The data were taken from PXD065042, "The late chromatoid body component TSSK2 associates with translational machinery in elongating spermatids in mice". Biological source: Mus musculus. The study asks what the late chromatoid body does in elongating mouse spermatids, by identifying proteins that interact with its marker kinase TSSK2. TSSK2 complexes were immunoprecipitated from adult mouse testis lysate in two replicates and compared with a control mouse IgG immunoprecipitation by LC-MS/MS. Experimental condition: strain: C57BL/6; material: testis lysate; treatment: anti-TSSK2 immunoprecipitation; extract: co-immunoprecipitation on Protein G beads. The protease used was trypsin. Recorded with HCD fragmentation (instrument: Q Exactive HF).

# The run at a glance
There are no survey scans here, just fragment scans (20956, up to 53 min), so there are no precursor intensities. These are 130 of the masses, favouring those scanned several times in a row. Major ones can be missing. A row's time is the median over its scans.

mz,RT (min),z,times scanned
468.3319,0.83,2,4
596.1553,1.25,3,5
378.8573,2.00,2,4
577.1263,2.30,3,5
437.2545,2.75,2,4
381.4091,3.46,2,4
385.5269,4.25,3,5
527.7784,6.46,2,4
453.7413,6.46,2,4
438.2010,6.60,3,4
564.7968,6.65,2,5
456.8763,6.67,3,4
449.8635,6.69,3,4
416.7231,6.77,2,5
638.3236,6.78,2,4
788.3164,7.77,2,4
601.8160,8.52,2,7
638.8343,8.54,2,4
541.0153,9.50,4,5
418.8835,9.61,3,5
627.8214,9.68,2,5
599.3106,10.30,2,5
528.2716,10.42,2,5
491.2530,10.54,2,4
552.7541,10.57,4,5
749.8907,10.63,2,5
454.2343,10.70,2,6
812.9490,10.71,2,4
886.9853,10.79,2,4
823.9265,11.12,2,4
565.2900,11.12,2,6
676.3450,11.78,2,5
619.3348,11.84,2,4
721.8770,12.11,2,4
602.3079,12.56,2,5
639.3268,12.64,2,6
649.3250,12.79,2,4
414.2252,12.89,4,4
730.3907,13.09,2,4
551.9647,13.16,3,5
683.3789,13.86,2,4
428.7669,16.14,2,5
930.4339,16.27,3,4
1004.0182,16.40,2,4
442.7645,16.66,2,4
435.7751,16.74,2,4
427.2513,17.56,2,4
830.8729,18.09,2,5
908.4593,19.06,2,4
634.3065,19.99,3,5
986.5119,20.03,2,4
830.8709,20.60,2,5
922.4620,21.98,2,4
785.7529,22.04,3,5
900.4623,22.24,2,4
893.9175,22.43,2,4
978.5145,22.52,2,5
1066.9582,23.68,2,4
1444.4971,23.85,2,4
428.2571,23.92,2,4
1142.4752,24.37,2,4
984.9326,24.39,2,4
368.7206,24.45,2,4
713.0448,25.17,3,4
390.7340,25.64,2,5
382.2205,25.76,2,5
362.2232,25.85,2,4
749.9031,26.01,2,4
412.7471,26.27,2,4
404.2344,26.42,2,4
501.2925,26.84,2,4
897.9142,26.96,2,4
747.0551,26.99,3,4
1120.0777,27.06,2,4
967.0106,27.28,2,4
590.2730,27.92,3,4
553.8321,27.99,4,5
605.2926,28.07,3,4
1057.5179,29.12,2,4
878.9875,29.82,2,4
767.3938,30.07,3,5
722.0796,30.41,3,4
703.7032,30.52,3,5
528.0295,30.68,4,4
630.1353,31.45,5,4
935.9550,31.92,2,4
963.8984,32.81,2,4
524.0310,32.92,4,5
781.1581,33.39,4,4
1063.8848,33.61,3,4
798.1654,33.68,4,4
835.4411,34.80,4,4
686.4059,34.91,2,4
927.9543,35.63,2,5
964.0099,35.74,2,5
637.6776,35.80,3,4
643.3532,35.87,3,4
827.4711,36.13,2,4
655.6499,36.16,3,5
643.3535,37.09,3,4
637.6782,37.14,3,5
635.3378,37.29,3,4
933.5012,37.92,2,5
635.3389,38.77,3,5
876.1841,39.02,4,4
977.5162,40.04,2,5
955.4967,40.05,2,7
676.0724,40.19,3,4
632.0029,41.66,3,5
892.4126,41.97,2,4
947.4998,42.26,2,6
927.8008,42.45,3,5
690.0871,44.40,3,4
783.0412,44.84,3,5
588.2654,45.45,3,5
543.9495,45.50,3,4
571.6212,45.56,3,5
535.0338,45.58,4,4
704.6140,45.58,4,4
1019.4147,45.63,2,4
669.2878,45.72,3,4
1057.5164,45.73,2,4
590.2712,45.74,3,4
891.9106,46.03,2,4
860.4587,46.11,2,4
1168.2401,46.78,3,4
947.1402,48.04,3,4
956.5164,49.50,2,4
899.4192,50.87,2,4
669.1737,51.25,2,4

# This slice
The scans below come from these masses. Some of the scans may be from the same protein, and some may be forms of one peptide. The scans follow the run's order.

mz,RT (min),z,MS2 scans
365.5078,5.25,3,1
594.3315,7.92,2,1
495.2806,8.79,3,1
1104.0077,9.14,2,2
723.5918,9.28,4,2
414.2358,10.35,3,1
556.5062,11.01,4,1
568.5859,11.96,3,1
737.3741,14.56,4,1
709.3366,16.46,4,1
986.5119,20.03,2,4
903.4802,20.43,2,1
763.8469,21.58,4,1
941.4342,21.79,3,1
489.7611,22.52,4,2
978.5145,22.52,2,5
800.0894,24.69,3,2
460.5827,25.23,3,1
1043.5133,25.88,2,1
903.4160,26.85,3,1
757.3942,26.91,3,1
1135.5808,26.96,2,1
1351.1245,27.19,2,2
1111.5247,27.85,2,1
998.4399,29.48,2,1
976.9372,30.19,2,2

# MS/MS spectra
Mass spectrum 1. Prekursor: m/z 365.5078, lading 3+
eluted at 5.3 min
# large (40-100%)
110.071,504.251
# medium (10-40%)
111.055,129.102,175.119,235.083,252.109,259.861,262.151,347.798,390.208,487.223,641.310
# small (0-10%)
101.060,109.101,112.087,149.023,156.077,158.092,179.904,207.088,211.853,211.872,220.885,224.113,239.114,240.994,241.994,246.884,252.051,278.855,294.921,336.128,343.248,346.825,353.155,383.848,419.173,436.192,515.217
Peptide: NHTTHNQSR
Chance of being right: 99%
Alternative assignments: none
From: Large ribosomal subunit protein eL29 (Rpl29, P47915)
Assigned peaks: Imm-H at 110.071, y4 at 504.251, b2-NH3 at 235.083, y3 at 390.208, y2 at 262.151, b2 at 252.109, y4-NH3 at 487.223, y1 at 175.119, y5 at 641.310, internal-HT at 239.114, b4-H2O at 436.192, y1-NH3 at 158.092, b3 at 353.155, Imm-R-NH3 at 112.087, b3-NH3 at 336.128, a2 at 224.113

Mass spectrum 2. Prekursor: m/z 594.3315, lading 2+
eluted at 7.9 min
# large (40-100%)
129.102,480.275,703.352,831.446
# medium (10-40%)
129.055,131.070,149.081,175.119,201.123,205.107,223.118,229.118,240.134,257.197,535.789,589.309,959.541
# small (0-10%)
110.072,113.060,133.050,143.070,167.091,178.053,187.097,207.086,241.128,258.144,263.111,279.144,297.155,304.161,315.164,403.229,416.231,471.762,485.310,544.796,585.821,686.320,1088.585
Peptide: VEKKNWVER
Chance of being right: 99%
Alternative assignments: none
From: Immunoglobulin heavy constant gamma 2A (Ighg2a, P01865) (or a close relative)
Assigned peaks: y5 at 703.352, y6 at 831.446, y7^2 at 480.275, y7 at 959.541, y1 at 175.119, a2 at 201.123, internal-EK-H2O at 240.134, y4 at 589.309, b2 at 229.118, y8-H2O^2 at 535.789, internal-KK at 257.197, y8^2 at 544.796, y3 at 403.229, y2 at 304.161, prec-NH3^2 at 585.821, y7-NH3^2 at 471.762, b4 at 485.310, internal-EK at 258.144, y6^2 at 416.231, y5-NH3 at 686.320, y8 at 1088.585

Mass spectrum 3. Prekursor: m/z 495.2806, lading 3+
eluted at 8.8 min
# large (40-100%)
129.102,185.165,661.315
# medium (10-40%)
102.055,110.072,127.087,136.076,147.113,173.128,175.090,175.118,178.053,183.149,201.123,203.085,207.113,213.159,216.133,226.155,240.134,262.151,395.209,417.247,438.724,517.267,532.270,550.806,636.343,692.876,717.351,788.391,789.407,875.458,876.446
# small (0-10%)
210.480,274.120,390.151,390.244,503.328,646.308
Peptide: VLGNPKNEELKSR
Chance of being right: 99%
Alternative assignments: none
From: Myosin light chain 6B (Myl6b, Q8CI43)
Assigned peaks: a2 at 185.165, y7 at 875.458, y1 at 175.118, y9^2 at 550.806, y11^2 at 636.343, b2 at 213.159, Imm-E at 102.055, y12^2 at 692.876, y2 at 262.151, y3 at 390.244, y4 at 503.328

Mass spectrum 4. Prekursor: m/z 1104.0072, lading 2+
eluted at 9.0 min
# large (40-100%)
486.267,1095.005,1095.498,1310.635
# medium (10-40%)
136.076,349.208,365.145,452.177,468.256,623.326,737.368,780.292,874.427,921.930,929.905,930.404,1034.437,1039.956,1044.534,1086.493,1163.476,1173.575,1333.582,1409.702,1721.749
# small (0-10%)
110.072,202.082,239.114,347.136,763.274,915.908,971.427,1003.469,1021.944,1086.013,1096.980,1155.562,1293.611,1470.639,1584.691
Peptide: NSYSC(cam)SVVHEGLHNHHTTK
Chance of being right: 99%
Alternative assignments: none
From: Immunoglobulin heavy constant gamma 2A (Ighg2a, P01865) (or a close relative)
Assigned peaks: prec-NH3^2 at 1095.498, y11 at 1310.635, prec-H2O^2 at 1095.005, y4 at 486.267, y9 at 1044.534, b10 at 1163.476, y12 at 1409.702, y10 at 1173.575, y6 at 737.368, y5 at 623.326, y7 at 874.427, y3 at 349.208, b9 at 1034.437, Imm-Y at 136.076, b3 at 365.145, y4-H2O at 468.256, b16^2+i at 930.404, b15 at 1721.749, y16^2 at 921.930, b12 at 1333.582, b7-H2O at 780.292, b16^2 at 929.905, b4 at 452.177, y11-NH3 at 1293.611, b14 at 1584.691, b13 at 1470.639, y17^2 at 1003.469, b2 at 202.082, b3-H2O at 347.136, internal-HT at 239.114, b17-H2O^2 at 971.427, y10-H2O at 1155.562, Imm-H at 110.072, b18-H2O^2 at 1021.944

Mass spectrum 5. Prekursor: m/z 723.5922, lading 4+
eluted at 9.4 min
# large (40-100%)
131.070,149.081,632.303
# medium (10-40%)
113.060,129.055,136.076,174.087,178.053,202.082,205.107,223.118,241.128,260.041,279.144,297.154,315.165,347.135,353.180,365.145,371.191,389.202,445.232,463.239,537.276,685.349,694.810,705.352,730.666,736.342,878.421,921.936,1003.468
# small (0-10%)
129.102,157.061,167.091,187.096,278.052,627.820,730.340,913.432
Peptide: NWVERNSYSC(cam)SVVHEGLHNHHTTK
Chance of being right: 60%
Alternative assignments: anything else - 40%
From: Immunoglobulin heavy constant gamma 2A (Ighg2a, P01865) (or a close relative), if the peptide is right
Assigned peaks: Imm-Y at 136.076, y16^2 at 921.936, b5 at 685.349, y17^2 at 1003.468, internal-NSY at 365.145, y19^3 at 736.342, y12^2 at 705.352, y15^2 at 878.421, internal-NSY-H2O at 347.135, y16-NH3^2 at 913.432, y1-H2O at 129.102

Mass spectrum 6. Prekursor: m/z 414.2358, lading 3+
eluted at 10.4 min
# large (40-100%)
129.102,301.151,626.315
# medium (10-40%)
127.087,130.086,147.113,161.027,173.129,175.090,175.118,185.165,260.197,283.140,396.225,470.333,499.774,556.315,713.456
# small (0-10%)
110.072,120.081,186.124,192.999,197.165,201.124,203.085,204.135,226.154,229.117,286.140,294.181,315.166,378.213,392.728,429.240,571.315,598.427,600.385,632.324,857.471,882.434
Relative to scan 3, this peptide measures about 243.13 Da lighter. Moved by the same mass, divided by the ion's charge: that scan's y3 to 147.113 (y1 here), y4 to 260.197 (y2 here), y7 to 632.324 (y5 here), y9^2 to 429.240 (y7^2 here), y12^2 to 571.315 (y10^2 here).
Peptide: VLGNPKNEELK
Chance of being right: 99%
Alternative assignments: none
From: Myosin light chain 6B (Myl6b, Q8CI43)
Assigned peaks: y1-H2O at 129.102, y1 at 147.113, a2 at 185.165, y1-NH3 at 130.086, y2 at 260.197, y7 at 857.471, y7^2 at 429.240, y5 at 632.324, y10^2 at 571.315

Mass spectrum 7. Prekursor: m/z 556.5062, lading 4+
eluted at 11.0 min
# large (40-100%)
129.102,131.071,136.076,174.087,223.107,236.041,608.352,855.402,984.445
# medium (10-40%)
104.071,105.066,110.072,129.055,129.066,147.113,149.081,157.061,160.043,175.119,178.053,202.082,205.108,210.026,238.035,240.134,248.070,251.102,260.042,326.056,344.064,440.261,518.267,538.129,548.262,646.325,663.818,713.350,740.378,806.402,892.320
Peptide: NSYSC(cam)SVVHEGLHNH(ox)HTTK
Chance of being right: 10%
Alternative assignments: NSYSC(cam)SVVH(ox)EGLHNHHTTK - 10%; NSYSC(cam)SVVHEGLHNHH(ox)TTK - 10%; NSYSC(cam)SVVHEGLH(ox)NHHTTK - 10%; anything else - 60%
The peaks do not settle the modification site.
From: Immunoglobulin heavy constant gamma 2A (Ighg2a, P01865) (or a close relative), if the peptide is right
Assigned peaks for the leading candidate: y1-H2O at 129.102, Imm-Y at 136.076, a2 at 174.087, Imm-H at 110.072, b2 at 202.082, y14^2 at 806.402, y12^2 at 713.350, y1 at 147.113, y11^2 at 663.818

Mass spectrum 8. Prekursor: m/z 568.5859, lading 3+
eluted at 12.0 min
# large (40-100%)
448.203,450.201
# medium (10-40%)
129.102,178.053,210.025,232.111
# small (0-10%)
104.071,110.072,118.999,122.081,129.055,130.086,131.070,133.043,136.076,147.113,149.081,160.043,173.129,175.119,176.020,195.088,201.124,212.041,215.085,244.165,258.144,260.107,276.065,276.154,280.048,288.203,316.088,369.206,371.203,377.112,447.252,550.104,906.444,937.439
Peptide: C(cam)VC(cam)DTPASLHTADEK
Chance of being right: 55%
Alternative assignments: anything else - 45%
From: Gametogenetin-binding protein 2 (Ggnbp2, Q5SV77), if the peptide is right
Assigned peaks: a2 at 232.111, y1-H2O at 129.102, Imm-H at 110.072, y1 at 147.113, a1 at 133.043, y1-NH3 at 130.086, y2 at 276.154, b2 at 260.107, y2-H2O at 258.144

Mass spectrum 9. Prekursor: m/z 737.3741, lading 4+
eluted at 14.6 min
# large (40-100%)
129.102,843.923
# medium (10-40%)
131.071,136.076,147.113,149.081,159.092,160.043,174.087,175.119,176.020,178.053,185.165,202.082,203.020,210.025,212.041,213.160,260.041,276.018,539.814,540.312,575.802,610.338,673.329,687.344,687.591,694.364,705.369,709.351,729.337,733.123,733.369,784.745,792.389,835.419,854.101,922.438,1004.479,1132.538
Peptide: LSWGKGSSGGSGAKPSDTASEATRPATLNR
Chance of being right: 60%
Alternative assignments: anything else - 40%
From: Eukaryotic translation initiation factor 4 gamma 1 (Eif4g1, Q6NZJ6), if the peptide is right
Assigned peaks: y16^2 at 843.923, Imm-W at 159.092, y25^3 at 792.389, y28^4 at 687.344, y28^4+i at 687.591, y27^3 at 854.101, b11 at 1004.479, b13 at 1132.538, y13^2 at 694.364, internal-SGG at 202.082, y1 at 175.119

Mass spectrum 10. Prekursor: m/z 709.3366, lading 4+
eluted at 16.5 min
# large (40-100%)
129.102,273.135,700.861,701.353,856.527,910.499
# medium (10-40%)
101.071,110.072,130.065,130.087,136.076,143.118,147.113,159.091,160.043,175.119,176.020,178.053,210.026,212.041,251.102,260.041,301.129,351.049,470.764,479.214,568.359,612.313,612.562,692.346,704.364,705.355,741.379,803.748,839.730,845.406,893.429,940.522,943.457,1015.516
Peptide: NWVERNSYSCSVVHEGLHNHHTTK
Chance of being right: 60%
Alternative assignments: anything else - 40%
From: Immunoglobulin heavy constant gamma 2A (Ighg2a, P01865) (or a close relative), if the peptide is right
Assigned peaks: a2 at 273.135, y1-H2O at 129.102, Imm-Y at 136.076, y1 at 147.113, y22^3 at 845.406, b2 at 301.129, Imm-H at 110.072, Imm-W at 159.091, y16^2 at 893.429, y12^2 at 705.355, y1-NH3 at 130.087

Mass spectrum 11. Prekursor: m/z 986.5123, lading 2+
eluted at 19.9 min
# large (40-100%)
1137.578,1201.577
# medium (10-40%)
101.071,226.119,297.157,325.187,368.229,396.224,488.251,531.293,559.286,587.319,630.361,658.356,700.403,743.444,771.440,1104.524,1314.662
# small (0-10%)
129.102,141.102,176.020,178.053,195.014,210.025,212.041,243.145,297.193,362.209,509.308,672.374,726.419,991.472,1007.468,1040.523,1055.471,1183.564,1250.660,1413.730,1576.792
Peptide: APQVYVLPPPEEEM(ox)TKK
Chance of being right: 90%
Alternative assignments: none
From: Immunoglobulin heavy constant gamma 2A (Ighg2a, P01865) (or a close relative)
Assigned peaks: y10 at 1201.577, y10-CH4SO at 1137.578, b6 at 658.356, internal-PQV at 325.187, b4 at 396.224, b7 at 771.440, b5 at 559.286, internal-PQ at 226.119, Imm-Q at 101.071, b3 at 297.157, y11 at 1314.662, internal-PQVY at 488.251, internal-PQVYV at 587.319, y9 at 1104.524, a5 at 531.293, a6 at 630.361, a7 at 743.444, a4 at 368.229, internal-PQVYVL at 700.403, y1-H2O at 129.102, y11-CH4SO at 1250.660, y12 at 1413.730, y13 at 1576.792, y10-H2O at 1183.564, y9-CH4SO at 1040.523, y8 at 1007.468, a2 at 141.102, internal-VYV at 362.209

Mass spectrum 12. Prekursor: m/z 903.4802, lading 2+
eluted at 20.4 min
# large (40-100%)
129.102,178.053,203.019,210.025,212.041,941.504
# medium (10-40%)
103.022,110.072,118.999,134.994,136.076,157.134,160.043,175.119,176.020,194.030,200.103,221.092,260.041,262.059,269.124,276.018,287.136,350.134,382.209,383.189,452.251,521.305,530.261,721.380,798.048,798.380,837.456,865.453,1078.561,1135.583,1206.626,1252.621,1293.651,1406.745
Peptide: AQSLLSAGHPEGEQIIR
Chance of being right: 99%
Alternative assignments: none
From: Spectrin beta chain, erythrocytic (Sptb, P15508)
Assigned peaks: y8 at 941.504, y12 at 1293.651, y10 at 1135.583, y1 at 175.119, b9 at 865.453, b4-H2O at 382.209, b3 at 287.136, y9 at 1078.561, b2 at 200.103, y11 at 1206.626, a9 at 837.456, y13 at 1406.745, Imm-H at 110.072, b3-H2O at 269.124, b4-NH3 at 383.189

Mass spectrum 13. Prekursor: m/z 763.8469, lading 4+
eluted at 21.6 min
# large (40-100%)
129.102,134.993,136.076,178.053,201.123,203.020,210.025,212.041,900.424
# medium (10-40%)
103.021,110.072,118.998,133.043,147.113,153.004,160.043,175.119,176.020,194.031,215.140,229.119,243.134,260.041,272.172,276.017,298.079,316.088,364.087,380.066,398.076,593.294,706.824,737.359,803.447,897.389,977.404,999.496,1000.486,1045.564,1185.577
Peptide: DLPVHAC(cam)SYC(cam)GIHDPAC(cam)VVYC(cam)NTSKK as its M+1 isotope
Chance of being right: 90%
Alternative assignments: none
From: Regulator of nonsense transcripts 1 (Upf1, Q9EPU0)
Assigned peaks: y1-H2O at 129.102, y7 at 900.424, a2 at 201.123, Imm-Y at 136.076, y6 at 737.359, Imm-C(cam) at 133.043, y8 at 999.496, Imm-H at 110.072, b17^2 at 977.404, b16^2 at 897.389, y1 at 147.113, b2 at 229.119

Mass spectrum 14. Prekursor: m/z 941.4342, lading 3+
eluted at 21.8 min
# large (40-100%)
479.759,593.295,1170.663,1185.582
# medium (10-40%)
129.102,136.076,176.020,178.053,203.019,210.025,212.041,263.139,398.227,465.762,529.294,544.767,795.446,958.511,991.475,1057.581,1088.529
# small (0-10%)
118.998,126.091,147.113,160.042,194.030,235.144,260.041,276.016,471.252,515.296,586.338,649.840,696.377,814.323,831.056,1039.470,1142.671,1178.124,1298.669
Peptide: IN(deam)ARWDAPDDELDNDNSSARLFER as its M+2 isotope
Chance of being right: 10%
Alternative assignments: INARWDAPDDELDNDN(deam)SSARLFER as its M+2 isotope - 10%; INARWDAPDDELDN(deam)DNSSARLFER as its M+2 isotope - 10%; anything else - 70%
From: Spectrin beta chain, erythrocytic (Sptb, P15508), if the peptide is right
Assigned peaks for the leading candidate: no ion series assigned

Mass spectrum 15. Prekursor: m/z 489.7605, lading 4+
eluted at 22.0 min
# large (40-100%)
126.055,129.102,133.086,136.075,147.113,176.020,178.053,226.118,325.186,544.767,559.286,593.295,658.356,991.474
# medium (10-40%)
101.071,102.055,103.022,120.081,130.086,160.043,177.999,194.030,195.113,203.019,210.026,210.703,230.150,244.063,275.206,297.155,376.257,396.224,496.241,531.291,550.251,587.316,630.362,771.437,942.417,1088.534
Relative to scan 11, the neutral mass is about 16.00 Da lighter. The peaks in common include scan 11's b3, b4, b5, b6 and b7. Shifted by that mass: scan 11's y8 to 991.474, y9 to 1088.534.
Peptide: APQVYVLPPPEEEMTKK
Chance of being right: 99%
Alternative assignments: none
From: Immunoglobulin heavy constant gamma 2A (Ighg2a, P01865) (or a close relative)
Assigned peaks: b6 at 658.356, y1-H2O at 129.102, b5 at 559.286, y9^2 at 544.767, internal-PQV at 325.186, y8 at 991.474, internal-PQ at 226.118, y1 at 147.113, y10^2 at 593.295, Imm-Y at 136.075, b4 at 396.224, y1-NH3 at 130.086, a6 at 630.362, Imm-Q at 101.071, y8^2 at 496.241, y9 at 1088.534, a5 at 531.291, internal-PP at 195.113, internal-TK at 230.150, b7 at 771.437, internal-PQVYV at 587.316, Imm-E at 102.055, y3 at 376.257, y2 at 275.206, b3 at 297.155, internal-PPPEE at 550.251

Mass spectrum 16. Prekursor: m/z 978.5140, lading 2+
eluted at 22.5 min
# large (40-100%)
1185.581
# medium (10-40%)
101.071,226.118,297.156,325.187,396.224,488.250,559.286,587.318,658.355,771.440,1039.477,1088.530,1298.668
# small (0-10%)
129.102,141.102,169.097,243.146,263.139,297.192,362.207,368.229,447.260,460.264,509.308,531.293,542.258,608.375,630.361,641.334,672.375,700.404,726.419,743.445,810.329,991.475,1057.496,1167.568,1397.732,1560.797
Same neutral mass as scan 15, in a different charge state. Recurring here: scan 15's b3, b4, b5, b6, b7, y8 and y9.
Peptide: APQVYVLPPPEEEMTKK
Chance of being right: 99%
Alternative assignments: none
From: Immunoglobulin heavy constant gamma 2A (Ighg2a, P01865) (or a close relative)
Assigned peaks: y10 at 1185.581, internal-PQV at 325.187, b6 at 658.355, b4 at 396.224, internal-PQ at 226.118, b5 at 559.286, y11 at 1298.668, Imm-Q at 101.071, b7 at 771.440, b3 at 297.156, y9 at 1088.530, internal-PQVY at 488.250, internal-PQVYV at 587.318, a4 at 368.229, a5 at 531.293, a6 at 630.361, y12 at 1397.732, internal-PQVYVL at 700.404, a7 at 743.445, y13 at 1560.797, y8 at 991.475, y10-H2O at 1167.568, a2 at 141.102, internal-VYV at 362.207, b2 at 169.097, internal-VY at 263.139, b5-NH3 at 542.258, y1-H2O at 129.102, b6-NH3 at 641.334

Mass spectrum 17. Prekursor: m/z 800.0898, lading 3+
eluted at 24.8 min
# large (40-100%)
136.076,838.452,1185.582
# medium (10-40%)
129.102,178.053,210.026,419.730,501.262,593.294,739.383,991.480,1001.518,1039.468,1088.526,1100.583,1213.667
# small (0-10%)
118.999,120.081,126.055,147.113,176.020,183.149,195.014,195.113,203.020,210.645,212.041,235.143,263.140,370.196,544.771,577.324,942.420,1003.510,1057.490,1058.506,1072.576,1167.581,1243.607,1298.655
Peptide: (carb)-GSVRAPQVYVLPPPEEEMTKK
Chance of being right: 25%
Alternative assignments: anything else - 75%
From: Immunoglobulin heavy constant gamma 2A (Ighg2a, P01865) (or a close relative), if the peptide is right
Assigned peaks: Imm-Y at 136.076, y10 at 1185.582, b8 at 838.452, b9 at 1001.518, b10 at 1100.583, y9 at 1088.526, b11 at 1213.667, y10^2 at 593.294, b7 at 739.383, y1-H2O at 129.102, y8 at 991.480, b8^2 at 419.730, b9^2 at 501.262, y9^2 at 544.771, y11 at 1298.655, y1 at 147.113, internal-VY-CO at 235.143, internal-VY at 263.140, b7^2 at 370.196, internal-PP at 195.113, y10-H2O at 1167.581

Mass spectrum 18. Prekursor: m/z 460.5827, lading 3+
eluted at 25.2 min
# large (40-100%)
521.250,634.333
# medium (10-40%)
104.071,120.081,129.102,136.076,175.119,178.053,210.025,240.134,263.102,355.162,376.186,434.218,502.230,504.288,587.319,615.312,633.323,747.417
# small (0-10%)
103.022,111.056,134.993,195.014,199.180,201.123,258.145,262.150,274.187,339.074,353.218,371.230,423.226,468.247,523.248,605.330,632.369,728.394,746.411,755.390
Peptide: EKDFIILSC(cam)VR
Chance of being right: 99%
Alternative assignments: none
From: Regulator of nonsense transcripts 1 (Upf1, Q9EPU0)
Assigned peaks: y4 at 521.250, y5 at 634.333, Imm-F at 120.081, y6 at 747.417, y1 at 175.119, y3 at 434.218, b5-H2O at 615.312, b5 at 633.323, b2-H2O at 240.134, b3-H2O at 355.162, b4-H2O at 502.230, internal-DFI at 376.186, y8^2 at 504.288, internal-DF at 263.102, b2 at 258.145, y2 at 274.187, b6 at 746.411, b6-H2O at 728.394, a5 at 605.330, internal-LS at 201.123

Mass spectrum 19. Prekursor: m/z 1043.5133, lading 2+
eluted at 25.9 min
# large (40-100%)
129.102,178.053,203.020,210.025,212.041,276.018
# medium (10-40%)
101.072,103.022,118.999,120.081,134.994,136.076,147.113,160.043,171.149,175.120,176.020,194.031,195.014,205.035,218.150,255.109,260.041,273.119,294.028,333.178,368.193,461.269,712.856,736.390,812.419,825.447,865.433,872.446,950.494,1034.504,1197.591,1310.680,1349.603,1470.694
Peptide: GNTLTQC(cam)LGFQEFQKDAK as its M+1 isotope
Chance of being right: 99%
Alternative assignments: none
From: Spectrin beta chain, erythrocytic (Sptb, P15508)
Assigned peaks: y1-H2O at 129.102, b3 at 273.119, y10 at 1197.591, y2 at 218.150, y1 at 147.113, Imm-Q at 101.072, y3 at 333.178, b3-H2O at 255.109, y12 at 1470.694, Imm-F at 120.081, prec-NH3^2 at 1034.504, y4 at 461.269, y11 at 1310.680, b12 at 1349.603, b4-H2O at 368.193, y7 at 865.433, y6 at 736.390

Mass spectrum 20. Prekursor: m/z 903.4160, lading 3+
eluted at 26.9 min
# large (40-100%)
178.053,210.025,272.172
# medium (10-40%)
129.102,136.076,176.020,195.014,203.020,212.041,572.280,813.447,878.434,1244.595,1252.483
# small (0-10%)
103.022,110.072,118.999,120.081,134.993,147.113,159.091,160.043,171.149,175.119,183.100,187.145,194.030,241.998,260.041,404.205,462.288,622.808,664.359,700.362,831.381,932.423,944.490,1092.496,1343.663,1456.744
Peptide: TAERELLMNADVIC(cam)C(cam)TC(cam)VGAGDPR
Chance of being right: 90%
Alternative assignments: none
From: Regulator of nonsense transcripts 1 (Upf1, Q9EPU0)
Assigned peaks: y2 at 272.172, y6 at 572.280, b11 at 1244.595, b7 at 813.447, y11 at 1252.483, y1 at 175.119, b8 at 944.490, b12 at 1343.663, b11^2 at 622.808, b6 at 700.362, y8 at 831.381, b13 at 1456.744, y9 at 932.423

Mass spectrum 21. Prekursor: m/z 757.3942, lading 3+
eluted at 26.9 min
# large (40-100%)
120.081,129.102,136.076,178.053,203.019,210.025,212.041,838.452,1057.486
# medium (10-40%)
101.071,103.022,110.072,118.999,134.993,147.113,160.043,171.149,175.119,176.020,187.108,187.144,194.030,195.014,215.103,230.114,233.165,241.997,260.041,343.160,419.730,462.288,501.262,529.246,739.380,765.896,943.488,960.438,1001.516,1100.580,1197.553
Peptide: unassigned

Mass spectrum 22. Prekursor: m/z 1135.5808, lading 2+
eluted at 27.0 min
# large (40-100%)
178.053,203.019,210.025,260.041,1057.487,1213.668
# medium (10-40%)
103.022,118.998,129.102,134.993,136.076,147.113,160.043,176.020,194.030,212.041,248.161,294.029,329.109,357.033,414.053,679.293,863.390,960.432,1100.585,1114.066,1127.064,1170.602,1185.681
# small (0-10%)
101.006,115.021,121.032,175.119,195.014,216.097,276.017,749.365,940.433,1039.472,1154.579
Peptide: unassigned

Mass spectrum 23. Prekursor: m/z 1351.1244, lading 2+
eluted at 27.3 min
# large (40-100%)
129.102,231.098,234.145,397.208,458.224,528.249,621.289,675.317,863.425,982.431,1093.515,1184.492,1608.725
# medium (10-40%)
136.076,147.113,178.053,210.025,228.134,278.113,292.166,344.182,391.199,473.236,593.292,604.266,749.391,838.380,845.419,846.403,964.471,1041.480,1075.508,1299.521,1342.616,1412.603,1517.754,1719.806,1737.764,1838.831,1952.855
Peptide: TELNYKNTEPVLDSDGSYFMYSK
Chance of being right: 99%
Alternative assignments: none
From: Immunoglobulin heavy constant gamma 2A (Ighg2a, P01865) (or a close relative)
Assigned peaks: y14 at 1608.725, y3 at 397.208, y8 at 982.431, b9 at 1093.515, b5 at 621.289, b2 at 231.098, y4 at 528.249, y10 at 1184.492, y5 at 675.317, y2 at 234.145, b4 at 458.224, b7 at 863.425, y1-H2O at 129.102, y11 at 1299.521, y6 at 838.380, y12 at 1412.603, b3 at 344.182, b8 at 964.471, internal-YK at 292.166, y17 at 1952.855, prec-NH3^2 at 1342.616, b9-H2O at 1075.508, b7-NH3 at 846.403, a5 at 593.292, internal-LN at 228.134, Imm-Y at 136.076, y1 at 147.113, b5-NH3 at 604.266, b15 at 1719.806, b7-H2O at 845.419, b13 at 1517.754, y15 at 1737.764, internal-KNTE at 473.236, internal-NY at 278.113, internal-LNY at 391.199

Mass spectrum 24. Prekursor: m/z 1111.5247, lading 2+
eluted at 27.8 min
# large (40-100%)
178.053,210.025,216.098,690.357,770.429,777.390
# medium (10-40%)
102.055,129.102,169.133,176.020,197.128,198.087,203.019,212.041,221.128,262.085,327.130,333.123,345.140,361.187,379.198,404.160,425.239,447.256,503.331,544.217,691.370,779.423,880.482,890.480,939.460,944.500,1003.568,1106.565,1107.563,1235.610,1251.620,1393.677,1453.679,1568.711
Peptide: NTEPVLDSDGSYFMYSKLR
Chance of being right: 90%
Alternative assignments: none
From: Immunoglobulin heavy constant gamma 2A (Ighg2a, P01865) (or a close relative)
Assigned peaks: b2 at 216.098, y16^2 at 939.460, y6-H2O at 779.423, y12 at 1453.679, y8 at 1107.563, internal-PVLD at 425.239, y13 at 1568.711, b3-H2O at 327.130, y10 at 1251.620, internal-YSK at 379.198, internal-YSK-H2O at 361.187, b2-H2O at 198.087, b3 at 345.140, Imm-E at 102.055, y4 at 503.331, y7 at 944.500

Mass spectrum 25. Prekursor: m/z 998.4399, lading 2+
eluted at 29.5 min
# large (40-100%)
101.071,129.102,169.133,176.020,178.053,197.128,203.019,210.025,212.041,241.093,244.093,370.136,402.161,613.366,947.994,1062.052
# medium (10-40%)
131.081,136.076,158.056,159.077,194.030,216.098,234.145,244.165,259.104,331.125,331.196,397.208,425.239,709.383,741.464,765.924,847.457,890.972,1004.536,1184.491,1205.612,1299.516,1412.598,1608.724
Relative to scan 23, this peptide measures about 705.37 Da lighter. The peaks in common include scan 23's y2, y3, y10, y11, y12 and y14. Moved by the same mass: that scan's b7 to 158.056 (b1 here), b8 to 259.104 (b2 here).
Peptide: (carb)-NTEPVLDSDGSYFMYSK
Chance of being right: 85%
Alternative assignments: anything else - 15%
From: Immunoglobulin heavy constant gamma 2A (Ighg2a, P01865) (or a close relative)
Assigned peaks: b2-H2O at 241.093, b3-H2O at 370.136, y1-H2O at 129.102, b2 at 259.104, y12 at 1412.598, y3 at 397.208, Imm-Y at 136.076, y14 at 1608.724, y2 at 234.145, internal-PVLD at 425.239, y11 at 1299.516, b1 at 158.056, y10 at 1184.491

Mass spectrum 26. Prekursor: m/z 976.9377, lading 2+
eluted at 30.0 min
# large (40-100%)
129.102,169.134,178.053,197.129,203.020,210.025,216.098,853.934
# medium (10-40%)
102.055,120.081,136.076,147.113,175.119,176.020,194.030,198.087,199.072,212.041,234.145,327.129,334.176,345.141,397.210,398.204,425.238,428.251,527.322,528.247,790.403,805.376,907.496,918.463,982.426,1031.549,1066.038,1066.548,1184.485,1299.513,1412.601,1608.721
Against scan 25, the neutral mass is about 43.00 Da lighter. Recurring here: scan 25's y2, y3, y10, y11, y12 and y14. Moved by the same mass: scan 25's b2 to 216.098.
Peptide: NTEPVLDSDGSYFMYSK
Chance of being right: 99%
Alternative assignments: none
From: Immunoglobulin heavy constant gamma 2A (Ighg2a, P01865) (or a close relative)
Assigned peaks: b2 at 216.098, y1-H2O at 129.102, b3-H2O at 327.129, y12 at 1412.601, y11 at 1299.513, Imm-F at 120.081, Imm-E at 102.055, b2-H2O at 198.087, y14 at 1608.721, y2 at 234.145, y10 at 1184.485, internal-PVLD at 425.238, b3 at 345.141, Imm-Y at 136.076, y1 at 147.113, y3 at 397.210, y8 at 982.426, y4 at 528.247, b2-NH3 at 199.072
Further peaks fit a co-eluting peptide: LAKDVASLGSQLQDTQELLQEETRQK, 3+, precursor 976.85. Ions: b4 at 428.251, b5 at 527.322, y6 at 790.403, y7 at 918.463, y8 at 1031.549

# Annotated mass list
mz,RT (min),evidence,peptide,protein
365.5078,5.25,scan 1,NHTTHNQSR,Rpl29
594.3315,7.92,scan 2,VEKKNWVER,Ighg2a (or a close relative)
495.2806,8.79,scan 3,VLGNPKNEELKSR,Myl6b
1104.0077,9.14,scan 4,NSYSC(cam)SVVHEGLHNHHTTK,Ighg2a (or a close relative)
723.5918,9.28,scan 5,NWVERNSYSC(cam)SVVHEGLHNHHTTK (uncertain),"Ighg2a (or a close relative), if the peptide is right"
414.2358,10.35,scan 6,VLGNPKNEELK,Myl6b
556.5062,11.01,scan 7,NSYSC(cam)SVVHEGLHNH(ox)HTTK (only a guess),"Ighg2a (or a close relative), if the peptide is right"
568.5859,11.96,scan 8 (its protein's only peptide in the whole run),C(cam)VC(cam)DTPASLHTADEK (uncertain),"Ggnbp2, if the peptide is right (rests on one peptide)"
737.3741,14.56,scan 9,LSWGKGSSGGSGAKPSDTASEATRPATLNR (uncertain),"Eif4g1, if the peptide is right"
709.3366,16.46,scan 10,NWVERNSYSCSVVHEGLHNHHTTK (uncertain),"Ighg2a (or a close relative), if the peptide is right"
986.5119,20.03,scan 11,APQVYVLPPPEEEM(ox)TKK,Ighg2a (or a close relative)
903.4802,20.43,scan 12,AQSLLSAGHPEGEQIIR,Sptb
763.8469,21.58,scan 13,DLPVHAC(cam)SYC(cam)GIHDPAC(cam)VVYC(cam)NTSKK as its M+1 isotope,Upf1
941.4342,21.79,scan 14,IN(deam)ARWDAPDDELDNDNSSARLFER as its M+2 isotope (only a guess),"Sptb, if the peptide is right"
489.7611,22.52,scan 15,APQVYVLPPPEEEMTKK,Ighg2a (or a close relative)
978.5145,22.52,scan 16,APQVYVLPPPEEEMTKK,Ighg2a (or a close relative)
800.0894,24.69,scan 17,(carb)-GSVRAPQVYVLPPPEEEMTKK (only a guess),"Ighg2a (or a close relative), if the peptide is right"
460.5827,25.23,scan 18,EKDFIILSC(cam)VR,Upf1
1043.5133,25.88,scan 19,GNTLTQC(cam)LGFQEFQKDAK as its M+1 isotope,Sptb
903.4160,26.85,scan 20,TAERELLMNADVIC(cam)C(cam)TC(cam)VGAGDPR,Upf1
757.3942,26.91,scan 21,unlabelled,-
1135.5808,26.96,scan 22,unlabelled,-
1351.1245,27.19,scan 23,TELNYKNTEPVLDSDGSYFMYSK,Ighg2a (or a close relative)
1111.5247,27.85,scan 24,NTEPVLDSDGSYFMYSKLR,Ighg2a (or a close relative)
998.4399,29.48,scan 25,(carb)-NTEPVLDSDGSYFMYSK,Ighg2a (or a close relative)
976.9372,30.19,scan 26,NTEPVLDSDGSYFMYSK,Ighg2a (or a close relative)

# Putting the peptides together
- Scans 2, 4, 11, 15, 16, 23, 24, 25 and 26: 6 peptides of Immunoglobulin heavy constant gamma 2A (Ighg2a, P01865). These scans cover residues 227-243 and 269-321 of its 398 residues. Each could also come from a close relative. Scans 5, 7, 10 and 17 may belong here too.
- Scans 3 and 6: 2 peptides of Myosin light chain 6B (Myl6b, Q8CI43). These scans cover residues 107-119 of its 207 residues.
- Scans 12 and 19: 2 peptides of Spectrin beta chain, erythrocytic (Sptb, P15508). These scans cover residues 1153-1170 and 1639-1655 of its 2128 residues. Scan 14 may belong here too.
- Scans 13, 18 and 20: 3 peptides of Regulator of nonsense transcripts 1 (Upf1, Q9EPU0). These scans cover residues 112-137, 607-630 and 839-849 of its 1124 residues.